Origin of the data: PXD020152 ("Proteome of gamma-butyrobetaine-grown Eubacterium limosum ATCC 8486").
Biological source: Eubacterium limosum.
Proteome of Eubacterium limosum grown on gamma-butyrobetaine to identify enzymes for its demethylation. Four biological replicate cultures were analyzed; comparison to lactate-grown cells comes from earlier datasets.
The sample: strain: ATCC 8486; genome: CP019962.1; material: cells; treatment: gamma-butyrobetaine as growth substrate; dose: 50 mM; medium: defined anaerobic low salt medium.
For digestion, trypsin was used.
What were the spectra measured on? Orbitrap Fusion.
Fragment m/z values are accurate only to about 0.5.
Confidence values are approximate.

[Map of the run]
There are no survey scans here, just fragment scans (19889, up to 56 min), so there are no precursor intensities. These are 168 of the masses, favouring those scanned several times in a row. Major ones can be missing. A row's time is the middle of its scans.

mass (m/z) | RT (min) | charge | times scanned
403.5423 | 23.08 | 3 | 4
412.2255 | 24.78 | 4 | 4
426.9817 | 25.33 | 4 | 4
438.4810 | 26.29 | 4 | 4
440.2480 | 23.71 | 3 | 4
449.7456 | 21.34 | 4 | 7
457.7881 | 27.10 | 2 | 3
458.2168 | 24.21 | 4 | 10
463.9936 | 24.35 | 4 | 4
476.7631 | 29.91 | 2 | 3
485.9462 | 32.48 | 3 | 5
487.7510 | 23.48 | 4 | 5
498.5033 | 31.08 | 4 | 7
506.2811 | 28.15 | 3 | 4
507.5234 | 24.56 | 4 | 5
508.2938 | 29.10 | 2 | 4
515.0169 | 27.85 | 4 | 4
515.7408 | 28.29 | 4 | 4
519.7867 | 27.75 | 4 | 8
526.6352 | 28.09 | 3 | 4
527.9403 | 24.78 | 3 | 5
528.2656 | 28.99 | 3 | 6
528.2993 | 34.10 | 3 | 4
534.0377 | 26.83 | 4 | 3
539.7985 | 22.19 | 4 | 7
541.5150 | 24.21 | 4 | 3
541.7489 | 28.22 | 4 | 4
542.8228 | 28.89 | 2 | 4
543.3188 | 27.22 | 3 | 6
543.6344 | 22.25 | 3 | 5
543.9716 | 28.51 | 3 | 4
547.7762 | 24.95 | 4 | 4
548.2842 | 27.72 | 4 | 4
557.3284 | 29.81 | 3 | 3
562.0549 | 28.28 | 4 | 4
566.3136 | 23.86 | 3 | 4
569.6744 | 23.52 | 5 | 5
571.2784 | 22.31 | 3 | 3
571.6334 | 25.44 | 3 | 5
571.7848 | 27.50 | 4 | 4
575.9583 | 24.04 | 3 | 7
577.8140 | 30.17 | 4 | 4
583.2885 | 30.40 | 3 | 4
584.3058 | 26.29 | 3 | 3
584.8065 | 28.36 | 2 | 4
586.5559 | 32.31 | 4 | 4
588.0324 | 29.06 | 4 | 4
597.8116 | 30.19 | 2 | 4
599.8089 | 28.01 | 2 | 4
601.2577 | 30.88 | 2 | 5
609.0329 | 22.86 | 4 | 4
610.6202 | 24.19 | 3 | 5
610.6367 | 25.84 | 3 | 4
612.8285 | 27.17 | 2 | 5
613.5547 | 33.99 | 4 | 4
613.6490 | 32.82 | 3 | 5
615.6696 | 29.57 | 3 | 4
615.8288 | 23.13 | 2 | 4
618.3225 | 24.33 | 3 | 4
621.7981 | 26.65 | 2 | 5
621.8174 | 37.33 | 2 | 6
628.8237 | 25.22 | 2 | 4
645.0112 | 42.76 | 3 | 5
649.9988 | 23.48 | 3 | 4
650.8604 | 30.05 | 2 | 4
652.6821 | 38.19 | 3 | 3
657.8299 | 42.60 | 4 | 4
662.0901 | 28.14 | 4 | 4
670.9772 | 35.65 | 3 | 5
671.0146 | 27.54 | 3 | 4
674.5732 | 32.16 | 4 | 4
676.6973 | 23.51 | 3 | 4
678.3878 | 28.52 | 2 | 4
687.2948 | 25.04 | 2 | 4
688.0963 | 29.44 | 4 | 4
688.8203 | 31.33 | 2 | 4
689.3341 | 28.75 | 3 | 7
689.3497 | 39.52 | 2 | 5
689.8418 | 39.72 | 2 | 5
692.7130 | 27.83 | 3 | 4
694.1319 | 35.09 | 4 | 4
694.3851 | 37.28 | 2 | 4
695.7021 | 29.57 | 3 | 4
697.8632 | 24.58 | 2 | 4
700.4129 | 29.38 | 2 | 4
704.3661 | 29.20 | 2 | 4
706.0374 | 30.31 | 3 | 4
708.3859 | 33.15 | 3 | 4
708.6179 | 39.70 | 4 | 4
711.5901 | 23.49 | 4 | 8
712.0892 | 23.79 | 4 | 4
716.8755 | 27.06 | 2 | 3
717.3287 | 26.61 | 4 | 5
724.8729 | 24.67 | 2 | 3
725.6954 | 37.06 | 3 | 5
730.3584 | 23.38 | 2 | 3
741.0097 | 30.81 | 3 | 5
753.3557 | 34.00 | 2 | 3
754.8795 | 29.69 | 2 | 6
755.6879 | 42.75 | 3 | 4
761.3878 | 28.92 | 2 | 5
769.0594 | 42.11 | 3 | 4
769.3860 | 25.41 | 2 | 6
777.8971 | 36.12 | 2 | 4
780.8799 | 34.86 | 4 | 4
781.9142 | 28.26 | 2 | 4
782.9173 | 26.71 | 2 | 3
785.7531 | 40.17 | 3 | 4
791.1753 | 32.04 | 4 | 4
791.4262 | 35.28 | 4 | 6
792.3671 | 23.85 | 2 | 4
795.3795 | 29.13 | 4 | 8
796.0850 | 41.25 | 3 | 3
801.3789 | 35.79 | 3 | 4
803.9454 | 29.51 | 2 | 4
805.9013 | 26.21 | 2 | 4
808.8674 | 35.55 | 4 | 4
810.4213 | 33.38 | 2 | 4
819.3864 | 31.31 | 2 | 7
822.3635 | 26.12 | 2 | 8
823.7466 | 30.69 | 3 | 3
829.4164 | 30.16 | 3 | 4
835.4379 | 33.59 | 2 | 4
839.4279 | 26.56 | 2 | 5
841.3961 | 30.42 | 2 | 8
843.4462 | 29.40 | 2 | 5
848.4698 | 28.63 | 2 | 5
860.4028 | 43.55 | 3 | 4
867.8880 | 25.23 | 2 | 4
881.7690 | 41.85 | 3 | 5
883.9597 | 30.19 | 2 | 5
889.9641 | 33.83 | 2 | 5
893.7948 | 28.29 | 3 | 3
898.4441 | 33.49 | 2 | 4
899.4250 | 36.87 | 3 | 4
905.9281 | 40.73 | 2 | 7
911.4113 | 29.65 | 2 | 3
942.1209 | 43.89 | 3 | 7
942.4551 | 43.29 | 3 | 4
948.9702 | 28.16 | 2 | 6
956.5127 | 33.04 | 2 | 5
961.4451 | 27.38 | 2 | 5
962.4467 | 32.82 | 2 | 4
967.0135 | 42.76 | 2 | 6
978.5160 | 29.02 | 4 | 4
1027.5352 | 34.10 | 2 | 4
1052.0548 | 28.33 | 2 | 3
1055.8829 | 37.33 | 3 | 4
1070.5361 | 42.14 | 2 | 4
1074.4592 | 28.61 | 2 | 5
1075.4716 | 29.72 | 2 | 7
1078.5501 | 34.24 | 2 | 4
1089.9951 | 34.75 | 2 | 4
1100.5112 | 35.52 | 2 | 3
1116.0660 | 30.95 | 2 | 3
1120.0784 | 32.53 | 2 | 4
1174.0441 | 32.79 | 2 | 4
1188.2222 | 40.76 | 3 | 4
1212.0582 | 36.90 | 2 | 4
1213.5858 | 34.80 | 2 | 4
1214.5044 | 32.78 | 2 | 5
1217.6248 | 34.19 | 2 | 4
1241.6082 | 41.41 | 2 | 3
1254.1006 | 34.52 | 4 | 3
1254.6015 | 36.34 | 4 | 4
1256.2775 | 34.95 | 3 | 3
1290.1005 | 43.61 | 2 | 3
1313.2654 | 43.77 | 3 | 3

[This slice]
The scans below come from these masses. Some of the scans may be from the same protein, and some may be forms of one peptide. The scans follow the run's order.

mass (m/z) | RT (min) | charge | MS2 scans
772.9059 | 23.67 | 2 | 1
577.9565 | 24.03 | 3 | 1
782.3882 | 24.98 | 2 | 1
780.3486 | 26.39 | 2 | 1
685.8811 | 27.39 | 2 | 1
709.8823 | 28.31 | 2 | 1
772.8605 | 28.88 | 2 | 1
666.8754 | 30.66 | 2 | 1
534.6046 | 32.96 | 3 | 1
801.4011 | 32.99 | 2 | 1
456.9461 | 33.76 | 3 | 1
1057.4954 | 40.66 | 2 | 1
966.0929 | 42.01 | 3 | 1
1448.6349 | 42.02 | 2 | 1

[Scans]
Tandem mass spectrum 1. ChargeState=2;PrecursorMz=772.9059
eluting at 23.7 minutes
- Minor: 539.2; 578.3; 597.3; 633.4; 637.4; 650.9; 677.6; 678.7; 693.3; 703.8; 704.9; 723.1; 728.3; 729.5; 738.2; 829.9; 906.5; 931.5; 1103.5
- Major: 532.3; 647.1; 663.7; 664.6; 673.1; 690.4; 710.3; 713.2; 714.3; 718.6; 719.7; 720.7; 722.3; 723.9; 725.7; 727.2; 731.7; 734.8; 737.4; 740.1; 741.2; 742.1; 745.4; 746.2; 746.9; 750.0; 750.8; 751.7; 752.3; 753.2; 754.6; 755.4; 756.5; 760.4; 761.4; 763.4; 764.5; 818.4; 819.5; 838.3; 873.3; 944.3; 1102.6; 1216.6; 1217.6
Fragment ions: 532.3 [y6+], 633.4 [y7+], 690.4 [y8+], 761.4 [y9+], 818.4 [y10+], 931.5 [y11+], 1102.6 [y13+], 1216.6 [y14+], 673.1 [y15++], 729.5 [y16++], 727.2 [b7+], 597.3 [b6-NH3+], 710.3 [b7-NH3+], 838.3 [b9-NH3+], 763.4 [precursor-H2O++], 728.3 [b7+ M+1], 819.5 [y10+ M+1], 1103.5 [y13+ M+1], 1217.6 [y14+ M+1]
Potential peptides: {"SIQNGNIGAGTGATVGK": 0.99}
From: Peptidase (B2M23_07355, A0AAC9W2Y4)

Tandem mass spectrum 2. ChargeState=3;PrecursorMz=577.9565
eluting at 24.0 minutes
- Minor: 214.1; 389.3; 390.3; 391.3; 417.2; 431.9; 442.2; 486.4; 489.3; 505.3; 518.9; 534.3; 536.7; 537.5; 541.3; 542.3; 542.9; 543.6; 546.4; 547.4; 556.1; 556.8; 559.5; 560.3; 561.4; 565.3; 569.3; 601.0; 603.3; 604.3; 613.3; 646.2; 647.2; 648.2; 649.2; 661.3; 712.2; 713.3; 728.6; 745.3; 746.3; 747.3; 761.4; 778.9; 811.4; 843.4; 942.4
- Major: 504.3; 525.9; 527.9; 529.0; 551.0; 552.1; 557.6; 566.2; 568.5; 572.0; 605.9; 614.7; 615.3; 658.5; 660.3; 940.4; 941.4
Fragment ions: 417.2 [y3+], 504.3 [y4+], 603.3 [y5+], 660.3 [y6+], 761.4 [y7+], 431.9 [y8++], 489.3 [y9++], 486.4 [b9++], 536.7 [b10++], 565.3 [b11++], 614.7 [b12++], 527.9 [b10-H2O++], 605.9 [b12-H2O++], 658.5 [b13++ or b6+], 572.0 [precursor-H2O+++], 505.3 [y4+ M+1], 604.3 [y5+ M+1], 661.3 [y6+ M+1]
Potential peptides: {"SAIRDDPDTTGVSIER": 0.99}
From: CCA tRNA nucleotidyltransferase (PTZ04_16115, A0ABT5US50)

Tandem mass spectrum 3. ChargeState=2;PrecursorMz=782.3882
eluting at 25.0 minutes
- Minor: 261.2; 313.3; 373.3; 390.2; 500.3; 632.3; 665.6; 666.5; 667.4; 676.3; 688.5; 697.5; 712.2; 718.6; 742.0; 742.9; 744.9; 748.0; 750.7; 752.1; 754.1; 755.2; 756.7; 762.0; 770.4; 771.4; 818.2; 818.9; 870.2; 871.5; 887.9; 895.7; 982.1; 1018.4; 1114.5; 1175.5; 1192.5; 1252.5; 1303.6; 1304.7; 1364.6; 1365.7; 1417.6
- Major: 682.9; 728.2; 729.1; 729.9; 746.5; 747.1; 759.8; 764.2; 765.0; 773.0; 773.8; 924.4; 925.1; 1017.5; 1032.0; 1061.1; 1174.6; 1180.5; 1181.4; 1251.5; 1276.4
Fragment ions: 261.2 [y2+], 390.2 [y3+], 632.3 [y5+], 1017.5 [y8+], 1180.5 [y9+], 1251.5 [y10+], 1364.6 [y11+], 682.9 [y11++], 747.1 [y12++], 313.3 [b3+], 676.3 [b6+], 1174.6 [b10+], 1303.6 [b11+], 1417.6 [b12+], 871.5 [y7-NH3+], 773.0 [precursor-H2O++], 1018.4 [y8+ M+1], 1175.5 [b10+ M+1], 1181.4 [y9+ M+1], 1252.5 [y10+ M+1], 1304.7 [b11+ M+1]
Potential peptides: {"AQLAYEQQEIENK": 0.99}
From: Band 7 domain-containing protein (B2M23_00160, A0AAC9W0M6)

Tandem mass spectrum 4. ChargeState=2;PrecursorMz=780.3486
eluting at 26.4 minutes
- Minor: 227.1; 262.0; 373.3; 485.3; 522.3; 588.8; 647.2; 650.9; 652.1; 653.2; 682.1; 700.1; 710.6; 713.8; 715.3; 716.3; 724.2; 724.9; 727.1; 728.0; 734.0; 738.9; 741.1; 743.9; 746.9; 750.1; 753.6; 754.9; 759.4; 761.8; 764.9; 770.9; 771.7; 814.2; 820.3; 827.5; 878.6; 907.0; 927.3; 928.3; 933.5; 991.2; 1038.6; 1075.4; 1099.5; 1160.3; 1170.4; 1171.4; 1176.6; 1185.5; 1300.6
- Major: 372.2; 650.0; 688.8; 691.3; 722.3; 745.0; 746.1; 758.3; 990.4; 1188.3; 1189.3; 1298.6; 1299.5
Fragment ions: 372.2 [y3+], 485.3 [y4+], 715.3 [y6+], 878.6 [y7+], 1038.6 [y8+], 1298.6 [y10+], 650.0 [y10++], 262.0 [b2+], 522.3 [b4+], 682.1 [b5+], 1075.4 [b8+], 1188.3 [b9+], 928.3 [b7-H2O+], 1170.4 [b9-H2O+], 771.7 [precursor-H2O++], 373.3 [y3+ M+1], 716.3 [y6+ M+1], 1171.4 [b9-H2O+ M+1], 1189.3 [b9+ M+1], 1299.5 [y10+ M+1]
Potential peptides: {"TC[+57.0215]PYC[+57.0215]YTEIPQK": 0.99}
From: Large-conductance mechanosensitive channel (mscL, A0AAC9W3C9)

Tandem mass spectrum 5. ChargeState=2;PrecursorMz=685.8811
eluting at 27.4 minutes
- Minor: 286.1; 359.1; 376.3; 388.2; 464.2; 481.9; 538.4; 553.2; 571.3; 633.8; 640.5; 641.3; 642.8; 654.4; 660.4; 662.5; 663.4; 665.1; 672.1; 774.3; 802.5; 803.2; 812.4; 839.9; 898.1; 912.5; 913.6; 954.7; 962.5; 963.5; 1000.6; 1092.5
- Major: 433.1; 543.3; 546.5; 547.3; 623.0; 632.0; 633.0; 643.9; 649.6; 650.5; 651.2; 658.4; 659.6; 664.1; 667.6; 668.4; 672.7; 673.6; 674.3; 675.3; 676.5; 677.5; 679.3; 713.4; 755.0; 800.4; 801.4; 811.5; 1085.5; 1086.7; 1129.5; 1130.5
Fragment ions: 388.2 [y3+], 713.4 [y6+], 800.4 [y7+], 1000.6 [y9+], 1129.5 [y10+], 571.3 [b5+], 658.4 [b6+], 553.2 [b5-H2O+], 640.5 [b6-H2O+], 641.3 [b6-NH3+], 801.4 [y7+ M+1], 1130.5 [y10+ M+1]
Potential peptides: {"LQESISPEVLQK": 0.99}
From: Band 7 domain-containing protein (B2M23_00160, A0AAC9W0M6)

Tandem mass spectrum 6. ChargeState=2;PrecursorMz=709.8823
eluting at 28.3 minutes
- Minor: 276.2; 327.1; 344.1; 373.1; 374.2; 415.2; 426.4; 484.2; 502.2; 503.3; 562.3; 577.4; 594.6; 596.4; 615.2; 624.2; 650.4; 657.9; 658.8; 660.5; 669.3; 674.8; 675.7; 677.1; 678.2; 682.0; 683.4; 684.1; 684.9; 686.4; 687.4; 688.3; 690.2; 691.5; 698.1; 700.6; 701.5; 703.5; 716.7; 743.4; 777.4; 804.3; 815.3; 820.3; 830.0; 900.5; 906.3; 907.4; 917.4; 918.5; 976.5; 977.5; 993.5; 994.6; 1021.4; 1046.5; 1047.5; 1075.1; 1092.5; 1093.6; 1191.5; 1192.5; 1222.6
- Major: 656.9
Fragment ions: 373.1 [y3+], 502.2 [y4+], 743.4 [y6+], 993.5 [y8+], 1092.5 [y9+], 1191.5 [y10+], 596.4 [y10++], 327.1 [b3+], 917.4 [b8+], 1046.5 [b9+], 484.2 [y4-H2O+], 976.5 [y8-NH3+], 700.6 [precursor-H2O++], 374.2 [y3+ M+1], 503.3 [y4+ M+1], 918.5 [b8+ M+1], 977.5 [y8-NH3+ M+1], 994.6 [y8+ M+1], 1047.5 [b9+ M+1], 1093.6 [y9+ M+1], 1192.5 [y10+ M+1]
Potential peptides: {"NIVVSYQIEPEK": 0.99}
From: Band 7 domain-containing protein (B2M23_00160, A0AAC9W0M6)

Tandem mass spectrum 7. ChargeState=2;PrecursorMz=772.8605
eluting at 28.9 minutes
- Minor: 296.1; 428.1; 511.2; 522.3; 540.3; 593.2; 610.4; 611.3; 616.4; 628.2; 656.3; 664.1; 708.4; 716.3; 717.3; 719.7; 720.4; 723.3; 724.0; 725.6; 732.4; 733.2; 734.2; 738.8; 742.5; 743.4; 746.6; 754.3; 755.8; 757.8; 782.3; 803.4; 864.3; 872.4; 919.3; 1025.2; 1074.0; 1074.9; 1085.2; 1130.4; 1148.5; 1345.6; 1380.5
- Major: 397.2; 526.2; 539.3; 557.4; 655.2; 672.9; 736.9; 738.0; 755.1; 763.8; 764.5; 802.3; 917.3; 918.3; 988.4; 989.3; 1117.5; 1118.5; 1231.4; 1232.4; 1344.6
Fragment ions: 397.2 [y3+], 526.2 [y4+], 655.2 [y5+], 802.3 [y6+], 917.3 [y7+], 988.4 [y8+], 1117.5 [y9+], 1231.4 [y10+], 616.4 [y10++], 1344.6 [y11+], 672.9 [y11++], 723.3 [y12++], 557.4 [b5+], 628.2 [b6+], 743.4 [b7+], 1148.5 [b10+], 296.1 [b3-H2O+], 539.3 [b5-H2O+], 611.3 [b6-NH3+], 872.4 [b8-H2O+], 1130.4 [b10-H2O+], 1380.5 [b12-H2O+], 763.8 [precursor-H2O++], 656.3 [y5+ M+1], 803.4 [y6+ M+1], 918.3 [y7+ M+1], 989.3 [y8+ M+1], 1118.5 [y9+ M+1], 1232.4 [y10+ M+1], 1345.6 [y11+ M+1]
Potential peptides: {"VTINEADFEESYK": 0.99}
From: Band 7 domain-containing protein (B2M23_00160, A0AAC9W0M6)

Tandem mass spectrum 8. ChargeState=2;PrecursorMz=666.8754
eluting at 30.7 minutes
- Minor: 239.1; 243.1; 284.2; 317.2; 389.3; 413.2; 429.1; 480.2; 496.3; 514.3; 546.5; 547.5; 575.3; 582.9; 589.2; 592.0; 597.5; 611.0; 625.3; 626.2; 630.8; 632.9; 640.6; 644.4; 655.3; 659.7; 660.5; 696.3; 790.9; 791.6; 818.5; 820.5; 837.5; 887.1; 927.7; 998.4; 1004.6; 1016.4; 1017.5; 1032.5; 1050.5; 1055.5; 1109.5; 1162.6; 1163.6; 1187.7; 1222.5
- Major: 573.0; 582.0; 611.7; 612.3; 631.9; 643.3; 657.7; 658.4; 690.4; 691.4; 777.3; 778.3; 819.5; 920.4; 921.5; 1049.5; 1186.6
Fragment ions: 317.2 [y3+], 480.2 [y4+], 690.4 [y6+], 819.5 [y7+], 920.4 [y8+], 1049.5 [y9+], 1162.6 [y10+], 582.0 [y10++], 284.2 [b3+], 413.2 [b4+], 514.3 [b5+], 643.3 [b6+], 1016.4 [b9+], 1186.6 [b11+], 243.1 [y2-NH3+], 575.3 [y5-H2O+], 1032.5 [y9-NH3+], 496.3 [b5-H2O+], 625.3 [b6-H2O+], 998.4 [b9-H2O+], 1055.5 [b10-H2O+], 657.7 [precursor-H2O++], 626.2 [b6-H2O+ M+1], 644.4 [b6+ M+1], 691.4 [y6+ M+1], 820.5 [y7+ M+1], 921.5 [y8+ M+1], 1017.5 [b9+ M+1], 1050.5 [y9+ M+1], 1163.6 [y10+ M+1], 1187.7 [b11+ M+1]
Potential peptides: {"AVLETEPLYGLK": 0.99}
From: Peptidase (B2M23_07355, A0AAC9W2Y4)

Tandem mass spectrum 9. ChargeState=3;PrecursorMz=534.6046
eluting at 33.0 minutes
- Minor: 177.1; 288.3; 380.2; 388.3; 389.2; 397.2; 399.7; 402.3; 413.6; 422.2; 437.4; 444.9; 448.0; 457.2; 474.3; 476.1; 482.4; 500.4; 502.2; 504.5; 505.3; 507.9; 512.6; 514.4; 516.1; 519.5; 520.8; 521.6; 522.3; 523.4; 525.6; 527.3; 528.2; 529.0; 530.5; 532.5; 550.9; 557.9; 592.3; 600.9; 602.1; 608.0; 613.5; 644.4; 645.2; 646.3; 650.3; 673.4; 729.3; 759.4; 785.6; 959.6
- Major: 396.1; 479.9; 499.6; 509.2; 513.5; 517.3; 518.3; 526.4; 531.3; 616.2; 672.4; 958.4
Fragment ions: 288.3 [y2+], 402.3 [y3+], 531.3 [y4+], 644.4 [y5+], 759.4 [y6+], 380.2 [y6++], 437.4 [y7++], 550.9 [y9++], 502.2 [b4+], 616.2 [b5+], 729.3 [b6+], 422.2 [b7++], 958.4 [b8+], 479.9 [b8++], 600.9 [b10++], 474.3 [a4+], 959.6 [b8+ M+1]
Potential peptides: {"MQEINLNDIENIR": 0.99}
From: Peptidase (B2M23_07355, A0AAC9W2Y4)

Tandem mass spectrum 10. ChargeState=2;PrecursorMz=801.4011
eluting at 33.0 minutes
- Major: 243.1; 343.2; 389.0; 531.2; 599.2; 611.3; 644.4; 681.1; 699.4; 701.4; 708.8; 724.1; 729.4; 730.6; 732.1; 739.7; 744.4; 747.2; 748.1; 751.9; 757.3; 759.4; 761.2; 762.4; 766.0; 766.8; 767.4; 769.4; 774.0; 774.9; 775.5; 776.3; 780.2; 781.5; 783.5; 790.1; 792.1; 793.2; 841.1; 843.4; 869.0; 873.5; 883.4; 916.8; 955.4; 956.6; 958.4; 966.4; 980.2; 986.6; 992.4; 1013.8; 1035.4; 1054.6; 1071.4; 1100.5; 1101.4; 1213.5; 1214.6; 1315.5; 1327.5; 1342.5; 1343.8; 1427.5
The same neutral mass as scan 9, at another charge and at about the same time. The peaks in common include that scan's b6+, b8+, y4+, y5+ and y6+.
Fragment ions: 531.2 [y4+], 644.4 [y5+], 759.4 [y6+], 873.5 [y7+], 986.6 [y8+], 1100.5 [y9+], 1213.5 [y10+], 1342.5 [y11+], 389.0 [b3+], 729.4 [b6+], 843.4 [b7+], 958.4 [b8+], 1071.4 [b9+], 1427.5 [b12+], 243.1 [b2-NH3+], 599.2 [b5-NH3+], 792.1 [precursor-H2O++], 793.2 [precursor-NH3++], 1101.4 [y9+ M+1], 1214.6 [y10+ M+1]
Potential peptides: {"MQEINLNDIENIR": 0.99}
From: Peptidase (B2M23_07355, A0AAC9W2Y4)

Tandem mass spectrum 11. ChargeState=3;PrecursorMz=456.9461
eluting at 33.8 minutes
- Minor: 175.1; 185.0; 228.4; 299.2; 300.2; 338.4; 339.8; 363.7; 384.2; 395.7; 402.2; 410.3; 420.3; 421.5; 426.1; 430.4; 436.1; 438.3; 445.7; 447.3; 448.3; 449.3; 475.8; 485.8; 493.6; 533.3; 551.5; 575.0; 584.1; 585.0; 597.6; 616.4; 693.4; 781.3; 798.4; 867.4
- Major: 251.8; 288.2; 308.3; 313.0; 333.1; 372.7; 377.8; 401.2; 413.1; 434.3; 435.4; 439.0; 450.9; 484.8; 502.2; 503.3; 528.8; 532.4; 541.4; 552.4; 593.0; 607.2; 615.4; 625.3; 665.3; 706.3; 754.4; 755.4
Fragment ions: 175.1 [y1+], 288.2 [y2+], 401.2 [y3+], 502.2 [y4+], 251.8 [y4++], 615.4 [y5+], 308.3 [y5++], 372.7 [y6++], 493.6 [y9++], 528.8 [y10++], 593.0 [y11++], 185.0 [b2+], 625.3 [b7+], 754.4 [b8+], 377.8 [b8++], 867.4 [b9+], 434.3 [b9++], 484.8 [b10++], 541.4 [b11++], 363.7 [y6-H2O++], 475.8 [b10-H2O++], 532.4 [b11-H2O++], 313.0 [b3+ or b7++], 384.2 [b4+ or y3-NH3+], 450.9 [precursor-H2O+++], 402.2 [y3+ M+1], 503.3 [y4+ M+1], 616.4 [y5+ M+1], 755.4 [b8+ M+1]
Potential peptides: {"ALQAAGLEITLIR": 0.99}
From: Small ribosomal subunit protein uS11 (rpsK, A0A0U3FSK0)

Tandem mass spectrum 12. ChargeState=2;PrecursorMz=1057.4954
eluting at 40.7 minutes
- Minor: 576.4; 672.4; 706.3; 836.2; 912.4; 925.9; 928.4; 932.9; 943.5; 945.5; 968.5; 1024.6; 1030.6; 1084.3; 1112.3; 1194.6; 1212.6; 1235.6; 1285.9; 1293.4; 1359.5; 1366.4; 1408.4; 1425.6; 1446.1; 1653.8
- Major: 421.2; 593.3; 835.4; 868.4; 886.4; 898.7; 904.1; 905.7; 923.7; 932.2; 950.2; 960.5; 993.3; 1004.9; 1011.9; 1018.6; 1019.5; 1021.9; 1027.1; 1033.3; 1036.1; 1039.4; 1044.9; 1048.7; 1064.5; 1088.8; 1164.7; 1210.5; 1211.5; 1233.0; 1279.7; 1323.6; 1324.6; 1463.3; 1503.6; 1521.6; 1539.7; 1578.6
Fragment ions: 421.2 [y3+], 593.3 [y5+], 706.3 [y6+], 835.4 [y7+], 950.2 [y8+], 1210.5 [y10+], 1323.6 [y11+], 1653.8 [y15+], 576.4 [b5+], 1164.7 [b11+], 1279.7 [b12+], 1578.6 [b15+], 672.4 [b7-H2O+], 886.4 [b9-H2O+], 1503.6 [b14-H2O+], 1521.6 [b14+ or y14-NH3+], 1048.7 [precursor-H2O++], 836.2 [y7+ M+1], 1211.5 [y10+ M+1], 1324.6 [y11+ M+1]
Potential peptides: {"FELADGGTIFLDEIGDMDR": 0.99}
From: HTH-type transcriptional regulatory protein TyrR (PTZ04_09865, A0ABT5UNQ1)

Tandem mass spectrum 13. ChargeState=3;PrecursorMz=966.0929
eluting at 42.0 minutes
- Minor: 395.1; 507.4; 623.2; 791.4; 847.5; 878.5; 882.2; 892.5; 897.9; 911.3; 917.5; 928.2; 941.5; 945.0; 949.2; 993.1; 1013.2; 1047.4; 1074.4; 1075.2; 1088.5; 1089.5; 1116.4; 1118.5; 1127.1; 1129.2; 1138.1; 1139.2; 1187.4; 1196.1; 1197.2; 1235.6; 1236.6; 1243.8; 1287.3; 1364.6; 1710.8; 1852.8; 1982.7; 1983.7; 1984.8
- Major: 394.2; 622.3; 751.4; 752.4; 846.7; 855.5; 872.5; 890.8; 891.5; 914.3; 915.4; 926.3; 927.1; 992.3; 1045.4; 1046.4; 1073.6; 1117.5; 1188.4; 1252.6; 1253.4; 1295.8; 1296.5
Fragment ions: 394.2 [y3+], 507.4 [y4+], 622.3 [y5+], 751.4 [y6+], 914.3 [y7+], 1045.4 [y8+], 1116.4 [y9+], 1187.4 [y10+], 1013.2 [y17++], 1127.1 [y19++], 872.5 [b9+], 1088.5 [b11+], 1235.6 [b12+], 1364.6 [b13+], 791.4 [b15++], 855.5 [b16++], 890.8 [b17++], 926.3 [b18++], 1982.7 [b19+], 992.3 [b19++], 1073.6 [b20++], 1138.1 [b21++], 1295.8 [b24++], 1197.2 [y21-H2O++], 941.5 [b10-H2O+], 846.7 [b16-H2O++], 917.5 [b18-H2O++], 1129.2 [b21-H2O++], 395.1 [y3+ M+1], 623.2 [y5+ M+1], 752.4 [y6+ M+1], 915.4 [y7+ M+1], 1046.4 [y8+ M+1], 1089.5 [b11+ M+1], 1983.7 [b19+ M+1]
Potential peptides: {"LAGMLSADLSEFEDTEAAMYEDISC[+57.0215]K": 0.99}
From: Peptidase (B2M23_07355, A0AAC9W2Y4)

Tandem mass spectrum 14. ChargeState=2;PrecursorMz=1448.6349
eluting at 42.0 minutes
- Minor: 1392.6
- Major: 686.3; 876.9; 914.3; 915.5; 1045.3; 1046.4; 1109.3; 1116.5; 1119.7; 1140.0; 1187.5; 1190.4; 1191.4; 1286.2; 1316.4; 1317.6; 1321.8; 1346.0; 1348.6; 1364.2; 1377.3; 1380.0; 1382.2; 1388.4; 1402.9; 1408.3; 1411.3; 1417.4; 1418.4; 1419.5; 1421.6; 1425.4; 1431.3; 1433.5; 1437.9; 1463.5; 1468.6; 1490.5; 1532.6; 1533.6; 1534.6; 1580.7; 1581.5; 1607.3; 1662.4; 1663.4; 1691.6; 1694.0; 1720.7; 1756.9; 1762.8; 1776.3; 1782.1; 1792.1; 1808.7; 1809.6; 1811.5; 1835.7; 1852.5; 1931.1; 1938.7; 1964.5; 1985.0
The same neutral mass as scan 13, at another charge and at about the same time. Shared peaks include scan 13's y7+, y8+, y9+ and y10+.
Fragment ions: 914.3 [y7+], 1045.3 [y8+], 1116.5 [y9+], 1187.5 [y10+], 1316.4 [y11+], 1417.4 [y12+], 1532.6 [y13+], 1808.7 [y15+], 1580.7 [b15+], 1691.6 [b16-H2O+], 1762.8 [b17-H2O+], 1046.4 [y8+ M+1], 1317.6 [y11+ M+1], 1418.4 [y12+ M+1], 1533.6 [y13+ M+1]
Potential peptides: {"LAGMLSADLSEFEDTEAAMYEDISC[+57.0215]K": 0.90}
From: Peptidase (B2M23_07355, A0AAC9W2Y4)

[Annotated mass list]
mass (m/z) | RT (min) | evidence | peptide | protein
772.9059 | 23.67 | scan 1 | SIQNGNIGAGTGATVGK | Peptidase (A0AAC9W2Y4)
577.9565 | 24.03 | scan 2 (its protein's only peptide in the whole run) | SAIRDDPDTTGVSIER | CCA tRNA nucleotidyltransferase (A0ABT5US50) (rests on one peptide)
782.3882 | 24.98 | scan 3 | AQLAYEQQEIENK | Band 7 domain-containing protein (A0AAC9W0M6)
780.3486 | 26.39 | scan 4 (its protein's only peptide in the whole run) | TC[+57.0215]PYC[+57.0215]YTEIPQK | mscL (rests on one peptide)
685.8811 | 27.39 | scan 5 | LQESISPEVLQK | Band 7 domain-containing protein (A0AAC9W0M6)
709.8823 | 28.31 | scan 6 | NIVVSYQIEPEK | Band 7 domain-containing protein (A0AAC9W0M6)
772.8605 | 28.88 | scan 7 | VTINEADFEESYK | Band 7 domain-containing protein (A0AAC9W0M6)
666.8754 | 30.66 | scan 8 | AVLETEPLYGLK | Peptidase (A0AAC9W2Y4)
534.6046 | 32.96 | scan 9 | MQEINLNDIENIR | Peptidase (A0AAC9W2Y4)
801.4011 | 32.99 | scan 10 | MQEINLNDIENIR | Peptidase (A0AAC9W2Y4)
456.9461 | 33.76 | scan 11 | ALQAAGLEITLIR | rpsK
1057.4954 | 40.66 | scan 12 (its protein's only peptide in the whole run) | FELADGGTIFLDEIGDMDR | HTH-type transcriptional regulatory protein TyrR (A0ABT5UNQ1) (rests on one peptide)
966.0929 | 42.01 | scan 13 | LAGMLSADLSEFEDTEAAMYEDISC[+57.0215]K | Peptidase (A0AAC9W2Y4)
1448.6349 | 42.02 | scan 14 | LAGMLSADLSEFEDTEAAMYEDISC[+57.0215]K | Peptidase (A0AAC9W2Y4)

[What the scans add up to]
- Scans 1, 8, 9, 10, 13 and 14: 4 peptides of Peptidase (B2M23_07355, A0AAC9W2Y4). These scans cover residues 1-13, 137-153, 198-223 and 304-315 of its 323 residues.
- Scans 3, 5, 6 and 7: 4 peptides of Band 7 domain-containing protein (B2M23_00160, A0AAC9W0M6). These scans cover residues 129-140, 209-221, 230-242 and 258-269 of its 297 residues.